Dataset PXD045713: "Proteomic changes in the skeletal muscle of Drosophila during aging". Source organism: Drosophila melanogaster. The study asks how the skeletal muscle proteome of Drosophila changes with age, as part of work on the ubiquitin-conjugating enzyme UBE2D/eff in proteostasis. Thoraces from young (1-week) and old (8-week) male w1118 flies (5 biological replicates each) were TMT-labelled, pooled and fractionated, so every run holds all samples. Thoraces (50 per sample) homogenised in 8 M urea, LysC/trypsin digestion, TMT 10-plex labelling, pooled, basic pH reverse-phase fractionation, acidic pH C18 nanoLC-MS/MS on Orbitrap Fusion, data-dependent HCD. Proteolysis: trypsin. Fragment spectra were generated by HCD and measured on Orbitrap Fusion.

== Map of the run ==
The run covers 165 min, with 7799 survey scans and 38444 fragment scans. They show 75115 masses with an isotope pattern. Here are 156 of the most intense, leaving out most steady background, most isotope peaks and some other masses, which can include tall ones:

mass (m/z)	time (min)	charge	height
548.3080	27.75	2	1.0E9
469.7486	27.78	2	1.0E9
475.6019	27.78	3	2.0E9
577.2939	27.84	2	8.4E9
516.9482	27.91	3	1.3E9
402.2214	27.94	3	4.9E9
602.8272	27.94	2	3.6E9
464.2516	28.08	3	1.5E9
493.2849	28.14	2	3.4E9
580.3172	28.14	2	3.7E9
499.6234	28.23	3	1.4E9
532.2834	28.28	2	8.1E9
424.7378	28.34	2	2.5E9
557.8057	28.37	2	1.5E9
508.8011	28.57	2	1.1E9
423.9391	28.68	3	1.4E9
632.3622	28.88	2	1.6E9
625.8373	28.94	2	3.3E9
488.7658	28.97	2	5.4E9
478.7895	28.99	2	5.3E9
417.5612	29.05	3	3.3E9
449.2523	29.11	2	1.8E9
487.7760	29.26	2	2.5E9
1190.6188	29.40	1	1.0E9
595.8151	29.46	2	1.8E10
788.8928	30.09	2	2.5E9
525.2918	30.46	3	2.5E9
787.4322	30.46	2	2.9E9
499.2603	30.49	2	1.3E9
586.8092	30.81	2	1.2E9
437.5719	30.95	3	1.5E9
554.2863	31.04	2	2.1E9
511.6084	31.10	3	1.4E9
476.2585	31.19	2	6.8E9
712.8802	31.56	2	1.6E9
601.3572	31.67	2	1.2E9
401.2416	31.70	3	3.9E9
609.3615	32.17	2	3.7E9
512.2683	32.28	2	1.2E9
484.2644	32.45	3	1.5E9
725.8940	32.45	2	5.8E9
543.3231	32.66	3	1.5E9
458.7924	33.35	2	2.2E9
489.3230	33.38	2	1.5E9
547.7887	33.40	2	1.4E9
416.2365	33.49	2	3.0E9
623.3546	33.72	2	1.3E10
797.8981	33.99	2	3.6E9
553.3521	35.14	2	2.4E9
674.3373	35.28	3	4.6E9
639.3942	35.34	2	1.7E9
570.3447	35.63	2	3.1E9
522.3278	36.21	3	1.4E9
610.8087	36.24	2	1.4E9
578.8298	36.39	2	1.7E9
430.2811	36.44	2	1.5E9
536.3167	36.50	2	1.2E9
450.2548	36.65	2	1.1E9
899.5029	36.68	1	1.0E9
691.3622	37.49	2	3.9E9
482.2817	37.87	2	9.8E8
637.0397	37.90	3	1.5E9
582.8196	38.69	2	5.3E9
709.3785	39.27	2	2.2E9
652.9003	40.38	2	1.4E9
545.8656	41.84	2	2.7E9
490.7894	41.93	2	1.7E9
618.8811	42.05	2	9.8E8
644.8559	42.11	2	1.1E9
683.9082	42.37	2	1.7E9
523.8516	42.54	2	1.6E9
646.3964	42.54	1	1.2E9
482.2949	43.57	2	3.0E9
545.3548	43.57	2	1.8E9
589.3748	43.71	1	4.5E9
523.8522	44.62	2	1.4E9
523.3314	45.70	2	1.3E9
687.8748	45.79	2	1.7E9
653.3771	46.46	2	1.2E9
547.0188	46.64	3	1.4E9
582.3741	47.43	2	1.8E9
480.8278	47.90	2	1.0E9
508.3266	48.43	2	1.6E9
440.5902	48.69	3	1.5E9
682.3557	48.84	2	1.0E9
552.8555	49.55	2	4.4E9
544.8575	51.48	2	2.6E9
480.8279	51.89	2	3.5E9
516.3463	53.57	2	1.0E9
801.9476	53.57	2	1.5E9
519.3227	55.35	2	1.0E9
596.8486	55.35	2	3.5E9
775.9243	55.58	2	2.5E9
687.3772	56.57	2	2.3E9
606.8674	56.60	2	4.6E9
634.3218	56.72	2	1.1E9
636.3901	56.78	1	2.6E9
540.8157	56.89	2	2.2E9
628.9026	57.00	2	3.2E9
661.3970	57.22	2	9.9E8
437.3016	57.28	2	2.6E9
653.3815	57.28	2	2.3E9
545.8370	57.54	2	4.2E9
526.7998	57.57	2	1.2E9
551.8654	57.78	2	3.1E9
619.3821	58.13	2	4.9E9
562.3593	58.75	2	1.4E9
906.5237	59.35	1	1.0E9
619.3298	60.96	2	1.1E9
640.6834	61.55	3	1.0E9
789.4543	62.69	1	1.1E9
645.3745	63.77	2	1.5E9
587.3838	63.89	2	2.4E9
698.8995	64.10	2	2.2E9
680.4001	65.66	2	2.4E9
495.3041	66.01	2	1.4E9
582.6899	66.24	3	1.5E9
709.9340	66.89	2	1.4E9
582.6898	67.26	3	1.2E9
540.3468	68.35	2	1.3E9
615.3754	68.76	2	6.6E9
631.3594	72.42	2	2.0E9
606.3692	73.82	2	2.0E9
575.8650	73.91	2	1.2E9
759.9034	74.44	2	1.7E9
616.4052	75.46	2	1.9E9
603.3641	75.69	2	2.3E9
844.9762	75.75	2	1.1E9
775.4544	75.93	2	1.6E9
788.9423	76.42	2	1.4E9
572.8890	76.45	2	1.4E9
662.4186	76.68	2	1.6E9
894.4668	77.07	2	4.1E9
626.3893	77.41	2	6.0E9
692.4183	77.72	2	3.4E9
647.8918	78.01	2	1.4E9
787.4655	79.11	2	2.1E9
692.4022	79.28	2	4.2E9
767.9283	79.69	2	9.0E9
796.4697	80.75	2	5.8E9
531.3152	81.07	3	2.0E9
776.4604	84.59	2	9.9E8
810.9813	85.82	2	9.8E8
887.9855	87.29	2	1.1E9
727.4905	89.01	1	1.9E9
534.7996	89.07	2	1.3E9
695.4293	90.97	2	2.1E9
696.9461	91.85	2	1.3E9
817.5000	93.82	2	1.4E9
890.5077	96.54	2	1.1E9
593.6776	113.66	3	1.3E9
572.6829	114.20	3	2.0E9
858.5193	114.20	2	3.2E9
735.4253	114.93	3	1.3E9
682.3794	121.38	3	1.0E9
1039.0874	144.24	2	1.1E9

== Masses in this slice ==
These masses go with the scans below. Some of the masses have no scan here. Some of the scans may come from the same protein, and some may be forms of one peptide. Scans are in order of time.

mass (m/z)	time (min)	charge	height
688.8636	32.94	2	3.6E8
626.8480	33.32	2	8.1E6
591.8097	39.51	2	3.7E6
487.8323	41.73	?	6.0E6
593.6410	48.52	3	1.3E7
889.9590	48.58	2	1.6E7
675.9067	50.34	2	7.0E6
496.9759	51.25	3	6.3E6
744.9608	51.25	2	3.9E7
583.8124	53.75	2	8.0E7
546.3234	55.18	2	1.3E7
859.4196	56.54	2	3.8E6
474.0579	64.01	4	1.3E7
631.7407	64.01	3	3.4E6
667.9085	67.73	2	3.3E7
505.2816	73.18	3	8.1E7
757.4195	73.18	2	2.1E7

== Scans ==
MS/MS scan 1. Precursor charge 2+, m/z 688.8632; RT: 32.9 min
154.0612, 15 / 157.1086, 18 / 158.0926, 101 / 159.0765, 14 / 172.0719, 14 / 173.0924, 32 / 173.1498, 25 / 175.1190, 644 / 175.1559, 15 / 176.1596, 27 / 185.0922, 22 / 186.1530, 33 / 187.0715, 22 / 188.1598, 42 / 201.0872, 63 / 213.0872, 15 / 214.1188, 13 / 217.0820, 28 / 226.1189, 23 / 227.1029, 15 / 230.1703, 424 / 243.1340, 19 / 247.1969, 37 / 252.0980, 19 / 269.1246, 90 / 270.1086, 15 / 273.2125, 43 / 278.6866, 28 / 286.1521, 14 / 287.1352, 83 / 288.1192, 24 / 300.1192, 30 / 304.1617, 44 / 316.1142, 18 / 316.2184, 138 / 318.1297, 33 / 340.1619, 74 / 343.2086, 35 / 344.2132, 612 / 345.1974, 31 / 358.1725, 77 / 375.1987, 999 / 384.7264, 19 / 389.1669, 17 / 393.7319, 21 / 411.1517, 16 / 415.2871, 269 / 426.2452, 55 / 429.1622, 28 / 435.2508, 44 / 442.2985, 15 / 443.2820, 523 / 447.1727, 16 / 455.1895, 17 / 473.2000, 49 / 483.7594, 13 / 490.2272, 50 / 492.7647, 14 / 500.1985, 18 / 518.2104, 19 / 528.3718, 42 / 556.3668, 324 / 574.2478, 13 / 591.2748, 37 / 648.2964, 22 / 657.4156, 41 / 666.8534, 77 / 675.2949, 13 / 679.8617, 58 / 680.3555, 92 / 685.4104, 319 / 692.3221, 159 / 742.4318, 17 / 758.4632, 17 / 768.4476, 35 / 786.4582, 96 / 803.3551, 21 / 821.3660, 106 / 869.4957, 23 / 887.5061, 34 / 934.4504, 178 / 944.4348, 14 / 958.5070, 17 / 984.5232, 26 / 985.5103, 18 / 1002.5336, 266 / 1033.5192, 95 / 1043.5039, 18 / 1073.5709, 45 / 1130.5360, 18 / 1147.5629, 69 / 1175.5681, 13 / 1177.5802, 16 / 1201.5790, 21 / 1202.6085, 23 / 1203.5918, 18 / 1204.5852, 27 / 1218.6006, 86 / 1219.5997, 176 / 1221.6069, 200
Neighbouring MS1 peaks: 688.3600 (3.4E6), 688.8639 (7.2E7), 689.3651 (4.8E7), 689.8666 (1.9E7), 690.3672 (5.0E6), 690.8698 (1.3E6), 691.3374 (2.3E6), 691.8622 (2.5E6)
Rank 1: [TMT6plex]-NVIETTDAER [high, 99%]
Protein: Phosphoacetylglucosamine mutase (nst, Q9VTZ4)
Annotated peaks: {"175.1190": "y1", "304.1617": "y2", "375.1987": "y3", "490.2272": "y4", "591.2748": "y5", "692.3221": "y6", "821.3660": "y7", "934.4504": "y8", "1033.5192": "y9", "344.2132": "b1", "443.2820": "b2", "556.3668": "b3", "685.4104": "b4", "786.4582": "b5", "887.5061": "b6", "1002.5336": "b7", "1073.5709": "b8", "1202.6085": "b9", "157.1086": "y1-H2O", "158.0926": "y1-NH3", "286.1521": "y2-H2O", "287.1352": "y2-NH3", "358.1725": "y3-NH3", "473.2000": "y4-NH3", "574.2478": "y5-NH3", "675.2949": "y6-NH3", "803.3551": "y7-H2O", "768.4476": "b5-H2O", "869.4957": "b6-H2O", "984.5232": "b7-H2O", "985.5103": "b7-NH3", "316.2184": "a1", "415.2871": "a2", "528.3718": "a3", "657.4156": "a4", "758.4632": "a5", "679.8617": "prec-H2O^2", "680.3555": "prec-NH3^2", "159.0765": "int. DA-CO", "173.0924": "int. AE-CO", "187.0715": "int. DA", "201.0872": "int. AE", "217.0820": "int. TD", "243.1340": "int. IE", "270.1086": "int. TDA-H2O", "288.1192": "int. TDA", "300.1192": "int. TTD-H2O", "316.1142": "int. DAE", "318.1297": "int. TTD", "389.1669": "int. TTDA", "447.1727": "int. ETTD", "230.1703": "tag ion"}

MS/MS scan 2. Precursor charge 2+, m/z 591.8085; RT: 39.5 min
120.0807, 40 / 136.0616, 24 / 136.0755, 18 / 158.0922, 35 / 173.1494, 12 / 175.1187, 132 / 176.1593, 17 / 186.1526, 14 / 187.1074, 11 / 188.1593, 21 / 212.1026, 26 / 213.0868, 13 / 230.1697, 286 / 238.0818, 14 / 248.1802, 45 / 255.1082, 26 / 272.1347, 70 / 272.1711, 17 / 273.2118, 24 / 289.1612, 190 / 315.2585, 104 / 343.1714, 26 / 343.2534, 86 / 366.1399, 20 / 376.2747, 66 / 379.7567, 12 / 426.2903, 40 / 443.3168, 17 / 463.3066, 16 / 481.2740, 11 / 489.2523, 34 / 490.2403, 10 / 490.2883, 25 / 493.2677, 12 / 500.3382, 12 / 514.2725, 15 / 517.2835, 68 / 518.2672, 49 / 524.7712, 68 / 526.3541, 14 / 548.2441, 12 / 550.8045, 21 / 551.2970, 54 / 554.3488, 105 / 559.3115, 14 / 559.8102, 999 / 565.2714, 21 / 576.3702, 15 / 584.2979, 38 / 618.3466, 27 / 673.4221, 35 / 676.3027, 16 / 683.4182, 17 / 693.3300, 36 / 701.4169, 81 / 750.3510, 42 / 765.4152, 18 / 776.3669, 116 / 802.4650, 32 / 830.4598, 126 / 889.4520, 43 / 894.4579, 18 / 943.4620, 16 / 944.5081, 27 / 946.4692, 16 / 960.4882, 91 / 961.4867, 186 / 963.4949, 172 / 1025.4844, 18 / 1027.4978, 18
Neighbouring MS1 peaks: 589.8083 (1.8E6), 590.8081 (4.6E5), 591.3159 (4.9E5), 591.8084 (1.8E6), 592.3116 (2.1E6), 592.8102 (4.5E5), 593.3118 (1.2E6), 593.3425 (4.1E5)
Rank 1: [TMT6plex]-LM[Oxidation]QFENR [high, 99%]
Protein: Galactose mutarotase (CG32444-RA, B5RJN5)
Annotated peaks: {"175.1187": "y1", "289.1612": "y2", "565.2714": "y4", "693.3300": "y5", "343.2534": "b1", "490.2883": "b2", "618.3466": "b3", "765.4152": "b4", "894.4579": "b5", "158.0922": "y1-NH3", "272.1347": "y2-NH3", "548.2441": "y4-NH3", "676.3027": "y5-NH3", "776.3669": "y6-CH4SO", "426.2903": "b2-CH4SO", "554.3488": "b3-CH4SO", "701.4169": "b4-CH4SO", "830.4598": "b5-CH4SO", "944.5081": "b6-CH4SO", "315.2585": "a1", "559.8102": "prec-CH4SO^2", "120.0807": "Imm-F", "230.1697": "tag ion"}

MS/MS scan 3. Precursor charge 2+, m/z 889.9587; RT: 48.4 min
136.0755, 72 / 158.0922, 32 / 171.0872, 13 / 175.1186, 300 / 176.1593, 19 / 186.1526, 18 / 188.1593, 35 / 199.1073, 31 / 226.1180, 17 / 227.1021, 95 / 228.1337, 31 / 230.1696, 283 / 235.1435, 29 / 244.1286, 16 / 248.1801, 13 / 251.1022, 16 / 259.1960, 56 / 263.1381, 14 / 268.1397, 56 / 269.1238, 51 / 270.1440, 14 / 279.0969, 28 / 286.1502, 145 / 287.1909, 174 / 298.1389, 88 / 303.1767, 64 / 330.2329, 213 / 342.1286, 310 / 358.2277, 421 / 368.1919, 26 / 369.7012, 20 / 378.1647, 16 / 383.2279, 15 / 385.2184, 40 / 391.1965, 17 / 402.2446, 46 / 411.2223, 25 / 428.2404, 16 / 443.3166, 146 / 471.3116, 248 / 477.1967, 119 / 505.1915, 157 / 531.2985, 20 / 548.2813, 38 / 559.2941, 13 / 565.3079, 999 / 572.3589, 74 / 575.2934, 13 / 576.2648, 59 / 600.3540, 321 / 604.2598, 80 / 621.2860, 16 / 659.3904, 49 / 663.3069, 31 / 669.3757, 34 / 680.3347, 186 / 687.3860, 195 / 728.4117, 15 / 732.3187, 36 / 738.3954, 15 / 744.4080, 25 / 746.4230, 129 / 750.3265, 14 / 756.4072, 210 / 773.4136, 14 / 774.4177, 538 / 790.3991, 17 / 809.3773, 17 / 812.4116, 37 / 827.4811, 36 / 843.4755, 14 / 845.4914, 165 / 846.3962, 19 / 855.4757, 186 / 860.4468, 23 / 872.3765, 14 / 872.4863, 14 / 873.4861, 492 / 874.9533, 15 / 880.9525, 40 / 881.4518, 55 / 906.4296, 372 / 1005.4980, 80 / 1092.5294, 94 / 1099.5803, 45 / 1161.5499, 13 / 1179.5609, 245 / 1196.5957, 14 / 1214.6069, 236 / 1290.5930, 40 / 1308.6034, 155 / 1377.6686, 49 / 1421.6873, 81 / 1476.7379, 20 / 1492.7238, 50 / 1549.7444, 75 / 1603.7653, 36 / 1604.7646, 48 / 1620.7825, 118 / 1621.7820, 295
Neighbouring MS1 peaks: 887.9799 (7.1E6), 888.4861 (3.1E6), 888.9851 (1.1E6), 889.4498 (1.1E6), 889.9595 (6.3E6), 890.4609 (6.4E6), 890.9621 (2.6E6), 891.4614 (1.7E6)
Rank 1: [TMT6plex]-GAIESSVPEDYVQR [high, 99%]
Protein: Gamma-glutamylcyclotransferase (Dmel\CG4306, Q9VVP9)
Annotated peaks: {"175.1186": "y1", "303.1767": "y2", "402.2446": "y3", "565.3079": "y4", "680.3347": "y5", "809.3773": "y6", "906.4296": "y7", "1005.4980": "y8", "1092.5294": "y9", "1179.5609": "y10", "1308.6034": "y11", "1421.6873": "y12", "1492.7238": "y13", "287.1909": "b1", "358.2277": "b2", "471.3116": "b3", "600.3540": "b4", "687.3860": "b5", "774.4177": "b6", "873.4861": "b7", "1099.5803": "b9", "1214.6069": "b10", "1377.6686": "b11", "1476.7379": "b12", "158.0922": "y1-NH3", "286.1502": "y2-NH3", "385.2184": "y3-NH3", "548.2813": "y4-NH3", "663.3069": "y5-NH3", "1161.5499": "y10-H2O", "1290.5930": "y11-H2O", "669.3757": "b5-H2O", "756.4072": "b6-H2O", "855.4757": "b7-H2O", "1196.5957": "b10-H2O", "259.1960": "a1", "330.2329": "a2", "443.3166": "a3", "572.3589": "a4", "659.3904": "a5", "746.4230": "a6", "845.4914": "a7", "880.9525": "prec-H2O^2", "881.4518": "prec-NH3^2", "199.1073": "int. PE-CO", "227.1021": "int. PE", "228.1337": "int. VQ", "235.1435": "int. YV-CO", "251.1022": "int. DY-CO", "263.1381": "int. YV", "279.0969": "int. DY", "342.1286": "int. PED", "378.1647": "int. DYV", "391.1965": "int. YVQ", "505.1915": "int. PEDY", "604.2598": "int. PEDYV", "732.3187": "int. PEDYVQ", "136.0755": "Imm-Y", "230.1696": "tag ion"}

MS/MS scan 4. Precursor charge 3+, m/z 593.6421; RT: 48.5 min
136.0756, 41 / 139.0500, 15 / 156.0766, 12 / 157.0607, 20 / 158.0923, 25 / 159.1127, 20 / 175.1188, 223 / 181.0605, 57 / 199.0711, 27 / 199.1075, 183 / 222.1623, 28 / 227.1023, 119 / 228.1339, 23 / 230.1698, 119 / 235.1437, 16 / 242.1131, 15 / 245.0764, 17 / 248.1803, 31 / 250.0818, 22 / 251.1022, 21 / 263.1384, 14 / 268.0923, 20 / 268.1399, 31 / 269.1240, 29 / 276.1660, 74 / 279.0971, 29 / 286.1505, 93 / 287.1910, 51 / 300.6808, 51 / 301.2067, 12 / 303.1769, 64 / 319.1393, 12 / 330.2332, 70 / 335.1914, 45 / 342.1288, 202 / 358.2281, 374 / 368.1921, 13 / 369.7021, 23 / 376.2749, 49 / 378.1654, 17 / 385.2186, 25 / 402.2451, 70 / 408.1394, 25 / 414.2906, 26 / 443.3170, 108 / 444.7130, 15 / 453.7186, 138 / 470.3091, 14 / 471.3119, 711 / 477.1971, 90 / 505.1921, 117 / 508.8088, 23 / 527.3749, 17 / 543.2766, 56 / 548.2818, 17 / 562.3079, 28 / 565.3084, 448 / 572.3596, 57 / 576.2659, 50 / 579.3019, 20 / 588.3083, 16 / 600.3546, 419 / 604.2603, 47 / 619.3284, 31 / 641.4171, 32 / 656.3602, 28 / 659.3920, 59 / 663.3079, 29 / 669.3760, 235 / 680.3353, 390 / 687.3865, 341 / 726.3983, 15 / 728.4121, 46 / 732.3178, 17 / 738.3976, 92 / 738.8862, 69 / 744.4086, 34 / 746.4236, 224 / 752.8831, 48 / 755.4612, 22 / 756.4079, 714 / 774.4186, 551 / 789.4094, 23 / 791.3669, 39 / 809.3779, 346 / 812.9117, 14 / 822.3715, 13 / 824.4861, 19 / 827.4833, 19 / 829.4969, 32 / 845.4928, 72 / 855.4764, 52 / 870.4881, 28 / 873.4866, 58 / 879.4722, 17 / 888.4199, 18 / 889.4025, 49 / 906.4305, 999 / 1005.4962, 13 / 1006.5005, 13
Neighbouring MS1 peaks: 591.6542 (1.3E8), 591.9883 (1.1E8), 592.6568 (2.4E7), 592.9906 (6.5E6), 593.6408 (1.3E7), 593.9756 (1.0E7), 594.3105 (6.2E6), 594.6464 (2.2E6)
The same neutral mass as scan 3, at another charge and at about the same time. The peaks in common include scan 3's y1, y2, y3, y4, y5, y6, y7 and y8.
Rank 1: [TMT6plex]-GAIESSVPEDYVQR [high, 99%]
Protein: Gamma-glutamylcyclotransferase (Dmel\CG4306, Q9VVP9)
Annotated peaks: {"175.1188": "y1", "303.1769": "y2", "402.2451": "y3", "565.3084": "y4", "680.3353": "y5", "809.3779": "y6", "906.4305": "y7", "453.7186": "y7^2", "1005.4962": "y8", "287.1910": "b1", "358.2281": "b2", "471.3119": "b3", "600.3546": "b4", "687.3865": "b5", "774.4186": "b6", "873.4866": "b7", "158.0923": "y1-NH3", "286.1505": "y2-NH3", "385.2186": "y3-NH3", "548.2818": "y4-NH3", "663.3079": "y5-NH3", "791.3669": "y6-H2O", "888.4199": "y7-H2O", "889.4025": "y7-NH3", "444.7130": "y7-H2O^2", "669.3760": "b5-H2O", "756.4079": "b6-H2O", "855.4764": "b7-H2O", "330.2332": "a2", "443.3170": "a3", "572.3596": "a4", "659.3920": "a5", "746.4236": "a6", "845.4928": "a7", "199.1075": "int. PE-CO", "227.1023": "int. PE", "228.1339": "int. VQ", "235.1437": "int. YV-CO", "245.0764": "int. ED", "251.1022": "int. DY-CO", "263.1384": "int. YV", "279.0971": "int. DY", "342.1288": "int. PED", "378.1654": "int. DYV", "408.1394": "int. EDY", "505.1921": "int. PEDY", "604.2603": "int. PEDYV", "732.3178": "int. PEDYVQ", "136.0756": "Imm-Y", "230.1698": "tag ion", "1006.5005": "y8 isotope"}

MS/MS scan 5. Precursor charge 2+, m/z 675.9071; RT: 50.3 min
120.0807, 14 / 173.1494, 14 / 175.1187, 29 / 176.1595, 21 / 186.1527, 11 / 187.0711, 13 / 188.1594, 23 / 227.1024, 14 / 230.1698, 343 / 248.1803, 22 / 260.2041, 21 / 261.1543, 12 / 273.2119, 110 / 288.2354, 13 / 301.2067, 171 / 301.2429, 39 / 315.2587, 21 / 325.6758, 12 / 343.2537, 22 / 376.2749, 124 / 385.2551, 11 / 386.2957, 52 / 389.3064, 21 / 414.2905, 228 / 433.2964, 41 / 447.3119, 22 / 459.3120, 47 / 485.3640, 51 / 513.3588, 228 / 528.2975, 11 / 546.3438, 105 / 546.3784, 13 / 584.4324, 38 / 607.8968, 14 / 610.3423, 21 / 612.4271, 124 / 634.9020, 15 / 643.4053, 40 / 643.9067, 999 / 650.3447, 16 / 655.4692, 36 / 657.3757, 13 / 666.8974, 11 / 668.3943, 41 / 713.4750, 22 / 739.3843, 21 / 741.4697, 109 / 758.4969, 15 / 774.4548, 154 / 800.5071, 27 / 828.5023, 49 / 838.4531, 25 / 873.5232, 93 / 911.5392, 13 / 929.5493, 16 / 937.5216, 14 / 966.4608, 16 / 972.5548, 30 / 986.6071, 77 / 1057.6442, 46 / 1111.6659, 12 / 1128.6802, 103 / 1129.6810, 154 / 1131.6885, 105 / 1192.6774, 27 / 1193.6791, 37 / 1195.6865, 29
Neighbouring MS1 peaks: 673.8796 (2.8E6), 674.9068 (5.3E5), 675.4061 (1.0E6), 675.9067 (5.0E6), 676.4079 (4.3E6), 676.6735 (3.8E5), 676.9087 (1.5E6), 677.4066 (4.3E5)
Rank 1: [TMT6plex]-ALVVESM[Oxidation]K[TMT6plex] [high, 99%]
Protein: Cytosolic Fe-S cluster assembly factor Nubp1 homolog (Nubp1, Q9VJI9)
Annotated peaks: {"376.2749": "y1", "610.3423": "y3", "739.3843": "y4", "838.4531": "y5", "937.5216": "y6", "301.2067": "b1", "414.2905": "b2", "513.3588": "b3", "612.4271": "b4", "741.4697": "b5", "828.5023": "b6", "459.3120": "y2-CH4SO", "546.3438": "y3-CH4SO", "774.4548": "y5-CH4SO", "873.5232": "y6-CH4SO", "986.6071": "y7-CH4SO", "911.5392": "b7-CH4SO", "273.2119": "a1", "386.2957": "a2", "485.3640": "a3", "584.4324": "a4", "713.4750": "a5", "800.5071": "a6", "643.9067": "prec-CH4SO^2", "666.8974": "prec-H2O^2", "230.1698": "tag ion"}

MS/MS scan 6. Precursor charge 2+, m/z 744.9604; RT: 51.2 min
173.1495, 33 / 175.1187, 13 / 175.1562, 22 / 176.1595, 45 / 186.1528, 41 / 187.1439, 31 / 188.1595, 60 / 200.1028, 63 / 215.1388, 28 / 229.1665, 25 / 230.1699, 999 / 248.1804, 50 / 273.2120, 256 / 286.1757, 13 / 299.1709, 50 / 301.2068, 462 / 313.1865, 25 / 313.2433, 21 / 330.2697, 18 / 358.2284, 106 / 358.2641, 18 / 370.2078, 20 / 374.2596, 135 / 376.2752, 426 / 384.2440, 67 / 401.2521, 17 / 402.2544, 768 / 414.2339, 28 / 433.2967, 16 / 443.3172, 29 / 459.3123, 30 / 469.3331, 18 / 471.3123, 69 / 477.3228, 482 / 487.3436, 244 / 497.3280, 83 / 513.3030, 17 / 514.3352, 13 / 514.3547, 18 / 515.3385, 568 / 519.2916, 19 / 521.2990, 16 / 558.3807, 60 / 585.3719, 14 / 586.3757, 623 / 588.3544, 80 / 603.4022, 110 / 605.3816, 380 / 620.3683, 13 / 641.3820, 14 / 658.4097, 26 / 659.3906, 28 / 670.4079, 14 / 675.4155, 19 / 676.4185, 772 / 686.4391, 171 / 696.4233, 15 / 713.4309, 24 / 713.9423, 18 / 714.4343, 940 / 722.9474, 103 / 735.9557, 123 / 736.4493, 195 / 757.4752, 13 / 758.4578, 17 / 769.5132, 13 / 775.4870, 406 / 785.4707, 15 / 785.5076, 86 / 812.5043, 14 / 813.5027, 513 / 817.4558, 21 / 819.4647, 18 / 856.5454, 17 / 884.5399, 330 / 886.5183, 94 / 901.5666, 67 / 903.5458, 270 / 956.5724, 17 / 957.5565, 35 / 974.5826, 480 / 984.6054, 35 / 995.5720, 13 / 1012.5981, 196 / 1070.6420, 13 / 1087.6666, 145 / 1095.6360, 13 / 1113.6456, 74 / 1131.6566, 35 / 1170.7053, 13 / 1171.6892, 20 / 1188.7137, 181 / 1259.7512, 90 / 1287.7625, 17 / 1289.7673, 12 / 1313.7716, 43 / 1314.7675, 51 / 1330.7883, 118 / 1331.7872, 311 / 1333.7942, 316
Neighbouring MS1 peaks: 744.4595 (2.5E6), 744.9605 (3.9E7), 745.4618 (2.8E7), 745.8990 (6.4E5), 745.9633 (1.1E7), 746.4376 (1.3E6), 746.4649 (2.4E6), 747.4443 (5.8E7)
Rank 1: [TMT6plex]-ATIAQVAQTK[TMT6plex] [high, 99%]
Protein: Phosphoacetylglucosamine mutase (nst, Q9VTZ4)
Annotated peaks: {"376.2752": "y1", "477.3228": "y2", "605.3816": "y3", "676.4185": "y4", "775.4870": "y5", "903.5458": "y6", "974.5826": "y7", "1087.6666": "y8", "1188.7137": "y9", "301.2068": "b1", "402.2544": "b2", "515.3385": "b3", "586.3757": "b4", "714.4343": "b5", "813.5027": "b6", "884.5399": "b7", "1012.5981": "b8", "1113.6456": "b9", "358.2641": "y1-H2O", "459.3123": "y2-H2O", "588.3544": "y3-NH3", "658.4097": "y4-H2O", "659.3906": "y4-NH3", "757.4752": "y5-H2O", "758.4578": "y5-NH3", "886.5183": "y6-NH3", "956.5724": "y7-H2O", "957.5565": "y7-NH3", "1070.6420": "y8-NH3", "1170.7053": "y9-H2O", "1171.6892": "y9-NH3", "384.2440": "b2-H2O", "497.3280": "b3-H2O", "696.4233": "b5-H2O", "995.5720": "b8-NH3", "1095.6360": "b9-H2O", "273.2120": "a1", "374.2596": "a2", "487.3436": "a3", "558.3807": "a4", "686.4391": "a5", "785.5076": "a6", "856.5454": "a7", "984.6054": "a8", "735.9557": "prec-H2O^2", "736.4493": "prec-NH3^2", "187.1439": "int. TI-CO", "200.1028": "int. AQ", "215.1388": "int. TI", "286.1757": "int. TIA", "299.1709": "int. AQV", "313.1865": "int. IAQ", "370.2078": "int. AQVA", "414.2339": "int. TIAQ", "230.1699": "tag ion"}

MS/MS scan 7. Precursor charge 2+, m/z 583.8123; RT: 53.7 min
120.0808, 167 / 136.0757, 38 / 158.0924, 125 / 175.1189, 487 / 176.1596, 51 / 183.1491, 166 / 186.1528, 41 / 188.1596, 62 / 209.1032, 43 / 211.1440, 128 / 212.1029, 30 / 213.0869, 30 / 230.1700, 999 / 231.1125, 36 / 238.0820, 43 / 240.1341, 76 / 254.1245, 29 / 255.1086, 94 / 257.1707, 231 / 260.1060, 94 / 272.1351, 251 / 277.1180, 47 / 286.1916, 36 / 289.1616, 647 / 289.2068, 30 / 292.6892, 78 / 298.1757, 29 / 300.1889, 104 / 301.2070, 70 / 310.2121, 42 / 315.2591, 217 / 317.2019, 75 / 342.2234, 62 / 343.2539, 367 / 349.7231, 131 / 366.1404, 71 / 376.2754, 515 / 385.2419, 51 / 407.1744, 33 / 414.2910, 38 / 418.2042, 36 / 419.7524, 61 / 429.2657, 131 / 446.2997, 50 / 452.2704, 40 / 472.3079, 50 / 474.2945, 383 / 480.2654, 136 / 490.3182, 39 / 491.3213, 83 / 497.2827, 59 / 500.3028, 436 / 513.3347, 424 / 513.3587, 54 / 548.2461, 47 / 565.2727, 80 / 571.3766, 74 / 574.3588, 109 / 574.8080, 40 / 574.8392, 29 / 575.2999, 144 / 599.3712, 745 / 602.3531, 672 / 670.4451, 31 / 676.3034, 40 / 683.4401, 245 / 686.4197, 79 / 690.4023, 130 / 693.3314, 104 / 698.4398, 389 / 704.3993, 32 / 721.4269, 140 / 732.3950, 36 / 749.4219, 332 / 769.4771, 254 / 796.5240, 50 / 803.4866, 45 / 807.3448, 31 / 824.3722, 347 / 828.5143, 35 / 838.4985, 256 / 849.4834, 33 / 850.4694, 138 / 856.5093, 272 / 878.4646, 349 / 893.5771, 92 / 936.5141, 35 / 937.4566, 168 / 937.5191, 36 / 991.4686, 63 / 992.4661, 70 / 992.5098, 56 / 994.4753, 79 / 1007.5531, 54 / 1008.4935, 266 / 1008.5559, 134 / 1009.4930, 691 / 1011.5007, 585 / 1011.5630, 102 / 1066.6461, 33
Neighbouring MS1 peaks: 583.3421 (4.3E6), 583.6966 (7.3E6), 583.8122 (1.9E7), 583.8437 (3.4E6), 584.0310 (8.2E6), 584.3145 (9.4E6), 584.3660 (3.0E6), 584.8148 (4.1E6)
Against scan 2, this peptide measures about 15.99 Da lighter. Recurring here: that scan's b1, y1, y2, y4 and y5. Moved by the same mass: that scan's b2 to 474.2945, b3 to 602.3531, b4 to 749.4219, b5 to 878.4646.
Rank 1: [TMT6plex]-LMQFENR [high, 99%]
Protein: Galactose mutarotase (CG32444-RA, B5RJN5)
Annotated peaks: {"175.1189": "y1", "289.1616": "y2", "418.2042": "y3", "565.2727": "y4", "693.3314": "y5", "824.3722": "y6", "343.2539": "b1", "474.2945": "b2", "602.3531": "b3", "749.4219": "b4", "878.4646": "b5", "992.5098": "b6", "158.0924": "y1-NH3", "272.1351": "y2-NH3", "548.2461": "y4-NH3", "676.3034": "y5-NH3", "807.3448": "y6-NH3", "732.3950": "b4-NH3", "315.2591": "a1", "446.2997": "a2", "574.3588": "a3", "721.4269": "a4", "850.4694": "a5", "574.8080": "prec-H2O^2", "575.2999": "prec-NH3^2", "407.1744": "int. MQF", "120.0808": "Imm-F", "230.1700": "tag ion"}

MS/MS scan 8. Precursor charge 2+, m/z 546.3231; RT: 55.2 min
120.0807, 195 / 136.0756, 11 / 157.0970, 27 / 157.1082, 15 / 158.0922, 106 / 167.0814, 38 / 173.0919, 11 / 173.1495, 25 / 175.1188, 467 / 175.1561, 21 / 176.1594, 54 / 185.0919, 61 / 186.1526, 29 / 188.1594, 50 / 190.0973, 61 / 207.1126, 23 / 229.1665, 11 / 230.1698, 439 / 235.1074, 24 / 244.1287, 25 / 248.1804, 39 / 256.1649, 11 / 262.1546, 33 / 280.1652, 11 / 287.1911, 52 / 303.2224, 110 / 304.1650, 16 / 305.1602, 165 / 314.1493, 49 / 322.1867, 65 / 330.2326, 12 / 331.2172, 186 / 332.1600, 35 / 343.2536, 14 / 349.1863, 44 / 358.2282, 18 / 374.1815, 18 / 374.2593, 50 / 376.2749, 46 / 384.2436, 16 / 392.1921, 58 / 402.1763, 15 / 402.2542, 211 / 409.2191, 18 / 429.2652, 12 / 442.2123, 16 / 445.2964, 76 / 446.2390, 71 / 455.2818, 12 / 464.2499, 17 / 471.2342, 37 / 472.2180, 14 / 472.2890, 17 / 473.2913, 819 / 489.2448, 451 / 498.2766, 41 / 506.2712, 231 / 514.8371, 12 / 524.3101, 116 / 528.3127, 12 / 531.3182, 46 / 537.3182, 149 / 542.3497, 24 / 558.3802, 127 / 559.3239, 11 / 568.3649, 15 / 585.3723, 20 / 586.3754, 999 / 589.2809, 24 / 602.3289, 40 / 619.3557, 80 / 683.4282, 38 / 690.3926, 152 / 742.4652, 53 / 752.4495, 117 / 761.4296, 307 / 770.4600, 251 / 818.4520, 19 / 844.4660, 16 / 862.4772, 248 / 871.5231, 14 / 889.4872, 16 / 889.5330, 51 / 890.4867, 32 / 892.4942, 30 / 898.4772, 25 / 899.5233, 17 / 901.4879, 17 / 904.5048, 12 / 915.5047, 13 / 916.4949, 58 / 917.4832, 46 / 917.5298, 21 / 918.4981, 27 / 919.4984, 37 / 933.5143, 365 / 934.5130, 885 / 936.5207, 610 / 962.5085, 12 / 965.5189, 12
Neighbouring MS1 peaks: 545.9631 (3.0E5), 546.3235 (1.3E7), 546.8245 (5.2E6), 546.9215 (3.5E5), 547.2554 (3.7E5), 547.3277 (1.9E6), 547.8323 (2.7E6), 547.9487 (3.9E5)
Rank 1: [TMT6plex]-TAALPSFR [high, 99%]
Protein: Cell division cycle 50, isoform A (Cdc50, Q9VXG0)
Annotated peaks: {"175.1188": "y1", "322.1867": "y2", "409.2191": "y3", "506.2712": "y4", "619.3557": "y5", "690.3926": "y6", "761.4296": "y7", "331.2172": "b1", "402.2542": "b2", "473.2913": "b3", "586.3754": "b4", "683.4282": "b5", "770.4600": "b6", "917.5298": "b7", "157.1082": "y1-H2O", "158.0922": "y1-NH3", "305.1602": "y2-NH3", "392.1921": "y3-NH3", "489.2448": "y4-NH3", "602.3289": "y5-NH3", "384.2436": "b2-H2O", "455.2818": "b3-H2O", "568.3649": "b4-H2O", "752.4495": "b6-H2O", "899.5233": "b7-H2O", "303.2224": "a1", "374.2593": "a2", "445.2964": "a3", "558.3802": "a4", "742.4652": "a6", "889.5330": "a7", "537.3182": "prec-H2O^2", "157.0970": "int. PS-CO", "167.0814": "int. PS-H2O", "185.0919": "int. PS", "207.1126": "int. SF-CO", "235.1074": "int. SF", "256.1649": "int. AAL", "314.1493": "int. PSF-H2O", "332.1600": "int. PSF", "120.0807": "Imm-F", "230.1698": "tag ion"}

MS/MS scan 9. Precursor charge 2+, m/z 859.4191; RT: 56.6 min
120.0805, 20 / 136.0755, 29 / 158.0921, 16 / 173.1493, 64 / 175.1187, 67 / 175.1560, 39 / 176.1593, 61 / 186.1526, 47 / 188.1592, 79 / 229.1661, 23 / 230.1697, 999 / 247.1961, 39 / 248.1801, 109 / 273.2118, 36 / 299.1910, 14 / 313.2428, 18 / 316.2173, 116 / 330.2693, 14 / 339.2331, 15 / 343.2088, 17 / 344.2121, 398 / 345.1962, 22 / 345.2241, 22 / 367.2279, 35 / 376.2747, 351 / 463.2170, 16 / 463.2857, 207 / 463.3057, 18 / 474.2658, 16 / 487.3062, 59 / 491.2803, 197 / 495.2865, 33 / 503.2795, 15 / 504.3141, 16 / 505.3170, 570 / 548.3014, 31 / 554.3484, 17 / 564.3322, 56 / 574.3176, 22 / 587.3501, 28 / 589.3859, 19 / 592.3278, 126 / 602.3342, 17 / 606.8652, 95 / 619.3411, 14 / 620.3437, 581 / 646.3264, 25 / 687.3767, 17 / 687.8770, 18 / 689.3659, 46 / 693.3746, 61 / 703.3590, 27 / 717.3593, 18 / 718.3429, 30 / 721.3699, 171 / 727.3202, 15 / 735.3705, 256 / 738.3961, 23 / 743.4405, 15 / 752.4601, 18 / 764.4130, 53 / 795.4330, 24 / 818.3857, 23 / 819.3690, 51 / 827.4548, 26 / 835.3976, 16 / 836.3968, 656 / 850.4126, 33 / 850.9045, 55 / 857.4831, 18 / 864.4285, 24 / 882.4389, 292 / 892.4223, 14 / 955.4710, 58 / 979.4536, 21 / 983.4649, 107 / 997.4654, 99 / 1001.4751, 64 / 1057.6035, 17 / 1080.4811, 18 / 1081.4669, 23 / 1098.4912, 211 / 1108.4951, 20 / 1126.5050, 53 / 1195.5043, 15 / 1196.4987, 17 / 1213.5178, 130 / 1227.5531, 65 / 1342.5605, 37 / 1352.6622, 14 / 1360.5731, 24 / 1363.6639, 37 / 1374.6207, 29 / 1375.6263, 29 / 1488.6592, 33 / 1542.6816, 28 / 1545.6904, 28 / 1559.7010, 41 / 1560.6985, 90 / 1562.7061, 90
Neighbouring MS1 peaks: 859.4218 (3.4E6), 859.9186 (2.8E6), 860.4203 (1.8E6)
Rank 1: [TMT6plex]-NFTEDFDDEK[TMT6plex] [high, 99%]
Protein: Polyadenylate-binding protein (pAbp, P21187)
Annotated peaks: {"376.2747": "y1", "505.3170": "y2", "620.3437": "y3", "735.3705": "y4", "882.4389": "y5", "997.4654": "y6", "1126.5050": "y7", "1227.5531": "y8", "1374.6207": "y9", "344.2121": "b1", "491.2803": "b2", "592.3278": "b3", "721.3699": "b4", "836.3968": "b5", "983.4649": "b6", "1098.4912": "b7", "1213.5178": "b8", "1342.5605": "b9", "487.3062": "y2-H2O", "602.3342": "y3-H2O", "717.3593": "y4-H2O", "718.3429": "y4-NH3", "864.4285": "y5-H2O", "979.4536": "y6-H2O", "1108.4951": "y7-H2O", "574.3176": "b3-H2O", "703.3590": "b4-H2O", "818.3857": "b5-H2O", "819.3690": "b5-NH3", "1080.4811": "b7-H2O", "1081.4669": "b7-NH3", "1195.5043": "b8-H2O", "1196.4987": "b8-NH3", "316.2173": "a1", "463.2857": "a2", "564.3322": "a3", "693.3746": "a4", "955.4710": "a6", "850.4126": "prec-H2O^2", "850.9045": "prec-NH3^2", "120.0805": "Imm-F", "230.1697": "tag ion", "1375.6263": "y9 isotope"}

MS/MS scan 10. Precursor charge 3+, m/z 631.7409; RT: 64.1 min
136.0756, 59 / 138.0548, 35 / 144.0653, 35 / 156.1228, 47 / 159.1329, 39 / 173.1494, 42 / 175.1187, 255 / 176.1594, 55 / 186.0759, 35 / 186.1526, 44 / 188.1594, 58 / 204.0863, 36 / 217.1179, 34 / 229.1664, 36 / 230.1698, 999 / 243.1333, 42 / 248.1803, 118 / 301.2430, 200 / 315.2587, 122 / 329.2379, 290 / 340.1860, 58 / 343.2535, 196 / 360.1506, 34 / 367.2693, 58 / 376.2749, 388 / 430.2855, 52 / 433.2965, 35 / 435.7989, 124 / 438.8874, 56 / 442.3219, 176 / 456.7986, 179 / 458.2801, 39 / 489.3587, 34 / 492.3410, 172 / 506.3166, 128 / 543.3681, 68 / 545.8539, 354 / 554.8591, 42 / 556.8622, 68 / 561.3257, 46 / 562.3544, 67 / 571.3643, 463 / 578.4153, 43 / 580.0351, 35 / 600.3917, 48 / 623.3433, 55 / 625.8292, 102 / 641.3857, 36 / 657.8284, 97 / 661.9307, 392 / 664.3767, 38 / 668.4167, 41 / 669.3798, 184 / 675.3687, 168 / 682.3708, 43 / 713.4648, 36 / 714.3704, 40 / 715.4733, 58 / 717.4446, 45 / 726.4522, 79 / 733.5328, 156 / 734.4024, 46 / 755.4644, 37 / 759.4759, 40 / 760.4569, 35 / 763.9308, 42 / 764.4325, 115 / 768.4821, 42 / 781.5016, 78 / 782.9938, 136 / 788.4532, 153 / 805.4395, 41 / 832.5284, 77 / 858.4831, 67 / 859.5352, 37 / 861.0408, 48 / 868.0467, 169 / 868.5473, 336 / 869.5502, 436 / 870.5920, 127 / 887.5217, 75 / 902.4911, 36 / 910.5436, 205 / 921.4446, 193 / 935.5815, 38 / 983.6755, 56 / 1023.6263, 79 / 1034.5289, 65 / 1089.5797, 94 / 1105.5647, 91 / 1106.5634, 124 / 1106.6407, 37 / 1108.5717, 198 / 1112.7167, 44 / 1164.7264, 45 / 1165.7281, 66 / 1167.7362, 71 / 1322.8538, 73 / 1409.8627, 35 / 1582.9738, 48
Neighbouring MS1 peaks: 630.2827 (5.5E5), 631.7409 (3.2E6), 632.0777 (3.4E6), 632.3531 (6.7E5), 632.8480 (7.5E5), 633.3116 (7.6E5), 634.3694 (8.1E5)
Rank 1: [TMT6plex]-VLEPIEIHK[TMT6plex]K[TMT6plex] [high, 99%]
Protein: Eukaryotic translation initiation factor 3 subunit L (eIF3l, Q9VTU4)
Annotated peaks: {"376.2749": "y1", "733.5328": "y2", "367.2693": "y2^2", "870.5920": "y3", "435.7989": "y3^2", "983.6755": "y4", "492.3410": "y4^2", "1112.7167": "y5", "556.8622": "y5^2", "1322.8538": "y7", "661.9307": "y7^2", "726.4522": "y8^2", "782.9938": "y9^2", "329.2379": "b1", "442.3219": "b2", "571.3643": "b3", "668.4167": "b4", "781.5016": "b5", "910.5436": "b6", "1023.6263": "b7", "759.4759": "b9^2", "717.4446": "y8-H2O^2", "301.2430": "a1", "543.3681": "a3", "340.1860": "int. LEP", "230.1698": "tag ion"}

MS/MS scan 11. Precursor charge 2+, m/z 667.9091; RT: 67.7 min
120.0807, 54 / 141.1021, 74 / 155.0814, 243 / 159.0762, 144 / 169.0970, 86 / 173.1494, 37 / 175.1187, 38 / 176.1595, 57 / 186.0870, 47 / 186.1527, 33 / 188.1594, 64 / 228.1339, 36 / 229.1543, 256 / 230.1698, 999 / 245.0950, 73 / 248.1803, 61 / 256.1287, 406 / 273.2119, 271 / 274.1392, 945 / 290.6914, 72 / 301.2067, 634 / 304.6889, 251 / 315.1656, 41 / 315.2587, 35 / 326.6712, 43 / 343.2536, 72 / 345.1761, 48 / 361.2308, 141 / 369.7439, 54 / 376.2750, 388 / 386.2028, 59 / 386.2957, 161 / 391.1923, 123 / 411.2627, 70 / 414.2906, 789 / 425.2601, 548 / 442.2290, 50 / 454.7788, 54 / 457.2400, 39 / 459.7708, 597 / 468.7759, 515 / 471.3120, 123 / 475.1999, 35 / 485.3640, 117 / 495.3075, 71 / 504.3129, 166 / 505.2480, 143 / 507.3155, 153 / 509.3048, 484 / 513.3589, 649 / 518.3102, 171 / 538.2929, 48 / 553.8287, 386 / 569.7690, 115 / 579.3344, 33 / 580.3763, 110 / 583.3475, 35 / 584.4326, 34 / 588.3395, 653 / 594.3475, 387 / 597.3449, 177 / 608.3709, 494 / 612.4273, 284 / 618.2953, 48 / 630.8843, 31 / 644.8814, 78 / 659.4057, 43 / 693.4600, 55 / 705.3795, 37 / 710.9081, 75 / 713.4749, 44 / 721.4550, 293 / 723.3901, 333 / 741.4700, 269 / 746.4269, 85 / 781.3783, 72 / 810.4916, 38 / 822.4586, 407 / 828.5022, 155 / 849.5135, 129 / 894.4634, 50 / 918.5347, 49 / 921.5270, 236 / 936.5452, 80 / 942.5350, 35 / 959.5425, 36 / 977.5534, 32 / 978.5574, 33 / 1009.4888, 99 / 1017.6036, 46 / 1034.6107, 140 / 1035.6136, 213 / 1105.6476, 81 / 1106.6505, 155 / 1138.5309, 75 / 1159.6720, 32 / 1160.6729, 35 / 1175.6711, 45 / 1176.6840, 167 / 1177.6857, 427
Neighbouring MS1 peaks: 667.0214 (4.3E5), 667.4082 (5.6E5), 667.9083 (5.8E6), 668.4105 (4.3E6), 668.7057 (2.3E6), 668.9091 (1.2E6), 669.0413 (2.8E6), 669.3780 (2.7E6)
Against scan 5, the neutral mass is about 16.00 Da lighter. The peaks in common include that scan's b1, b2, b3, b4, b5, b6 and y1. Moved by the same mass: that scan's y3 to 594.3475, y4 to 723.3901, y5 to 822.4586, y6 to 921.5270.
Rank 1: [TMT6plex]-ALVVESMK[TMT6plex] [high, 99%]
Protein: Cytosolic Fe-S cluster assembly factor Nubp1 homolog (Nubp1, Q9VJI9)
Annotated peaks: {"376.2750": "y1", "507.3155": "y2", "594.3475": "y3", "723.3901": "y4", "822.4586": "y5", "921.5270": "y6", "1034.6107": "y7", "301.2067": "b1", "414.2906": "b2", "513.3589": "b3", "612.4273": "b4", "741.4700": "b5", "828.5022": "b6", "959.5425": "b7", "705.3795": "y4-H2O", "810.4916": "b6-H2O", "273.2119": "a1", "386.2957": "a2", "485.3640": "a3", "584.4326": "a4", "713.4749": "a5", "230.1698": "tag ion"}

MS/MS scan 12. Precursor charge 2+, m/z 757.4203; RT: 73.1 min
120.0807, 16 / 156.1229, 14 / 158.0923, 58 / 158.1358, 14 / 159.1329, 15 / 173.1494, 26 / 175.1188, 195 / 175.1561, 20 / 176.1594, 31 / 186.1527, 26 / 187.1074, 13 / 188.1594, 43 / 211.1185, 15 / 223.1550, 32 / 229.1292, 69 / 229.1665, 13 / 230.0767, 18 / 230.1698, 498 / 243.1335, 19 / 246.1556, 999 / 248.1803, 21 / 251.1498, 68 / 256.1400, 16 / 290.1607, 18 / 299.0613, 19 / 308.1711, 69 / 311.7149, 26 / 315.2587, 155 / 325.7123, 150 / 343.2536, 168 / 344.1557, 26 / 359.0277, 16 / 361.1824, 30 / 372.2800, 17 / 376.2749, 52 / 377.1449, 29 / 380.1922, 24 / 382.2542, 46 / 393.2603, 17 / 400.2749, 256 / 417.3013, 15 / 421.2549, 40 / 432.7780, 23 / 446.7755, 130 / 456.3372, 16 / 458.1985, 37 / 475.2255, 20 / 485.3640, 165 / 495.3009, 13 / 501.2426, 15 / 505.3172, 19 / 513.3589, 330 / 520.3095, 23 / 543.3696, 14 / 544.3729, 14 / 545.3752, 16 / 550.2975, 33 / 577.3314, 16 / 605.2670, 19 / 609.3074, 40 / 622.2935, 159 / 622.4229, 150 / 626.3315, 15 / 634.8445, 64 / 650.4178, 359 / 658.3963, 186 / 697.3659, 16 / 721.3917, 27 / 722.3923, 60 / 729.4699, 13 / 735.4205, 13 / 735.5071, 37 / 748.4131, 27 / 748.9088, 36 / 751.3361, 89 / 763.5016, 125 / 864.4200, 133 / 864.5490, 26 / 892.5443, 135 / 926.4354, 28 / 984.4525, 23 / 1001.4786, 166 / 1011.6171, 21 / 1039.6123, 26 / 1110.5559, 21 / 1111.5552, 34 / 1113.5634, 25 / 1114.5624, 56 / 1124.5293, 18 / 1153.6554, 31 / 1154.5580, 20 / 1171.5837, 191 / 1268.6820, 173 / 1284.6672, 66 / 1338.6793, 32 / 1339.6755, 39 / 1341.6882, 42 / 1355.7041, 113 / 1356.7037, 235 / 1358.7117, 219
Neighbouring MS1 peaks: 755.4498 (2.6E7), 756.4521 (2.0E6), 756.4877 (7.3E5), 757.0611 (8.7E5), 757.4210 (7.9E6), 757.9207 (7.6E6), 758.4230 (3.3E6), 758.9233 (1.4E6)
Rank 1: [TMT6plex]-LGLHLEFNDAR [high, 99%]
Protein: Tropomodulin, isoform N (tmod, A0A0B4K6N4)
Annotated peaks: {"175.1188": "y1", "246.1556": "y2", "361.1824": "y3", "475.2255": "y4", "622.2935": "y5", "751.3361": "y6", "864.4200": "y7", "1001.4786": "y8", "501.2426": "y8^2", "1114.5624": "y9", "1171.5837": "y10", "343.2536": "b1", "400.2749": "b2", "513.3589": "b3", "650.4178": "b4", "763.5016": "b5", "382.2542": "b5^2", "892.5443": "b6", "446.7755": "b6^2", "1039.6123": "b7", "520.3095": "b7^2", "1153.6554": "b8", "577.3314": "b8^2", "1268.6820": "b9", "634.8445": "b9^2", "158.0923": "y1-NH3", "229.1292": "y2-NH3", "344.1557": "y3-NH3", "458.1985": "y4-NH3", "605.2670": "y5-NH3", "984.4525": "y8-NH3", "1154.5580": "y10-NH3", "626.3315": "b9-NH3^2", "315.2587": "a1", "372.2800": "a2", "485.3640": "a3", "622.4229": "a4", "735.5071": "a5", "864.5490": "a6", "1011.6171": "a7", "748.4131": "prec-H2O^2", "748.9088": "prec-NH3^2", "223.1550": "int. LH-CO", "230.0767": "int. ND", "243.1335": "int. LE", "251.1498": "int. LH", "308.1711": "int. GLH", "377.1449": "int. FND", "380.1922": "int. HLE", "421.2549": "int. GLHL", "120.0807": "Imm-F", "230.1698": "tag ion"}

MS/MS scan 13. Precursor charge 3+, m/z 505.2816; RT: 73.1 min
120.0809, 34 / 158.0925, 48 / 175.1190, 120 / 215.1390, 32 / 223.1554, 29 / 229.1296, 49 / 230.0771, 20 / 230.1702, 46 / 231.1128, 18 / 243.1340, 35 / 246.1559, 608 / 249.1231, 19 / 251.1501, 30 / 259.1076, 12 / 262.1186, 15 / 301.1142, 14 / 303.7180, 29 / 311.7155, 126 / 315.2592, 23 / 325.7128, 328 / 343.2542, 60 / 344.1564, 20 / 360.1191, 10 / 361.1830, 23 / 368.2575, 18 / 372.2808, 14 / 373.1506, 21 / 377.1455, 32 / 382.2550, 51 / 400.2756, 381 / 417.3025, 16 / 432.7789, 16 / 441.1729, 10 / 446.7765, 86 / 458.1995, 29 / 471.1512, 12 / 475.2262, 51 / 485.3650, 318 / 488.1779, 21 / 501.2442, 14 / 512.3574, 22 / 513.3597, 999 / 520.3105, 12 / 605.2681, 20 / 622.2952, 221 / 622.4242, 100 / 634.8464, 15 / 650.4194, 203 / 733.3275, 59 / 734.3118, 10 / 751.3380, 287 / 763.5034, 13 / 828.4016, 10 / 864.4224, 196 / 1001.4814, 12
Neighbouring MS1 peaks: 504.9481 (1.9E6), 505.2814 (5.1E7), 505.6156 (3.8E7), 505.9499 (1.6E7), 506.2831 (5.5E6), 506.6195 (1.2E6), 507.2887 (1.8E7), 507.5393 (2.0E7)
Same neutral mass as scan 12, in a different charge state and at about the same time. Shared peaks include scan 12's y2, y3, y4, y5, y6, y7, y8 and y8^2.
Rank 1: [TMT6plex]-LGLHLEFNDAR [high, 99%]
Protein: Tropomodulin, isoform N (tmod, A0A0B4K6N4)
Annotated peaks: {"175.1190": "y1", "246.1559": "y2", "361.1830": "y3", "475.2262": "y4", "622.2952": "y5", "751.3380": "y6", "864.4224": "y7", "1001.4814": "y8", "501.2442": "y8^2", "343.2542": "b1", "400.2756": "b2", "513.3597": "b3", "650.4194": "b4", "325.7128": "b4^2", "763.5034": "b5", "382.2550": "b5^2", "446.7765": "b6^2", "520.3105": "b7^2", "634.8464": "b9^2", "158.0925": "y1-NH3", "229.1296": "y2-NH3", "344.1564": "y3-NH3", "458.1995": "y4-NH3", "605.2681": "y5-NH3", "733.3275": "y6-H2O", "734.3118": "y6-NH3", "315.2592": "a1", "372.2808": "a2", "485.3650": "a3", "622.4242": "a4", "215.1390": "int. LE-CO", "223.1554": "int. LH-CO", "230.0771": "int. ND", "243.1340": "int. LE", "251.1501": "int. LH", "262.1186": "int. FN", "301.1142": "int. NDA", "377.1455": "int. FND", "120.0809": "Imm-F", "230.1702": "tag ion"}

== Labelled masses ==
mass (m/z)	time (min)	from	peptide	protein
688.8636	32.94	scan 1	[TMT6plex]-NVIETTDAER	nst
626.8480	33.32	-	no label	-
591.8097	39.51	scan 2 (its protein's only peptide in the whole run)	[TMT6plex]-LM[Oxidation]QFENR	Galactose mutarotase (B5RJN5) (rests on one peptide)
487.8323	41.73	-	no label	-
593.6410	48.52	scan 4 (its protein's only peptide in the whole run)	[TMT6plex]-GAIESSVPEDYVQR	Gamma-glutamylcyclotransferase (Q9VVP9) (rests on one peptide)
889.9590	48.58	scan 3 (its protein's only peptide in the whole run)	[TMT6plex]-GAIESSVPEDYVQR	Gamma-glutamylcyclotransferase (Q9VVP9) (rests on one peptide)
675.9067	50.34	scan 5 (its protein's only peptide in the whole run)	[TMT6plex]-ALVVESM[Oxidation]K[TMT6plex]	Nubp1 (rests on one peptide)
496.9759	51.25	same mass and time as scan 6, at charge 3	[TMT6plex]-ATIAQVAQTK[TMT6plex]	nst
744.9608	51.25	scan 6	[TMT6plex]-ATIAQVAQTK[TMT6plex]	nst
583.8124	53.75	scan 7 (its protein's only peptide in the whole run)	[TMT6plex]-LMQFENR	Galactose mutarotase (B5RJN5) (rests on one peptide)
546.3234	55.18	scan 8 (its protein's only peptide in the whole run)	[TMT6plex]-TAALPSFR	Cdc50 (rests on one peptide)
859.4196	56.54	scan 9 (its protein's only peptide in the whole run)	[TMT6plex]-NFTEDFDDEK[TMT6plex]	pAbp (rests on one peptide)
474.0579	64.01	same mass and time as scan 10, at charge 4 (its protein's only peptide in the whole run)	[TMT6plex]-VLEPIEIHK[TMT6plex]K[TMT6plex]	eIF3l (rests on one peptide)
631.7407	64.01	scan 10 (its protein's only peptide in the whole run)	[TMT6plex]-VLEPIEIHK[TMT6plex]K[TMT6plex]	eIF3l (rests on one peptide)
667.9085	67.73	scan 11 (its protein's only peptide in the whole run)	[TMT6plex]-ALVVESMK[TMT6plex]	Nubp1 (rests on one peptide)
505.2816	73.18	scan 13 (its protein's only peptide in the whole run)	[TMT6plex]-LGLHLEFNDAR	tmod (rests on one peptide)
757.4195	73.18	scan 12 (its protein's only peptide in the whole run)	[TMT6plex]-LGLHLEFNDAR	tmod (rests on one peptide)

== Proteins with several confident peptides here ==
- Scans 1 and 6: 2 peptides of Phosphoacetylglucosamine mutase (nst, Q9VTZ4). These scans cover residues 392-401 and 462-471 of its 549 residues.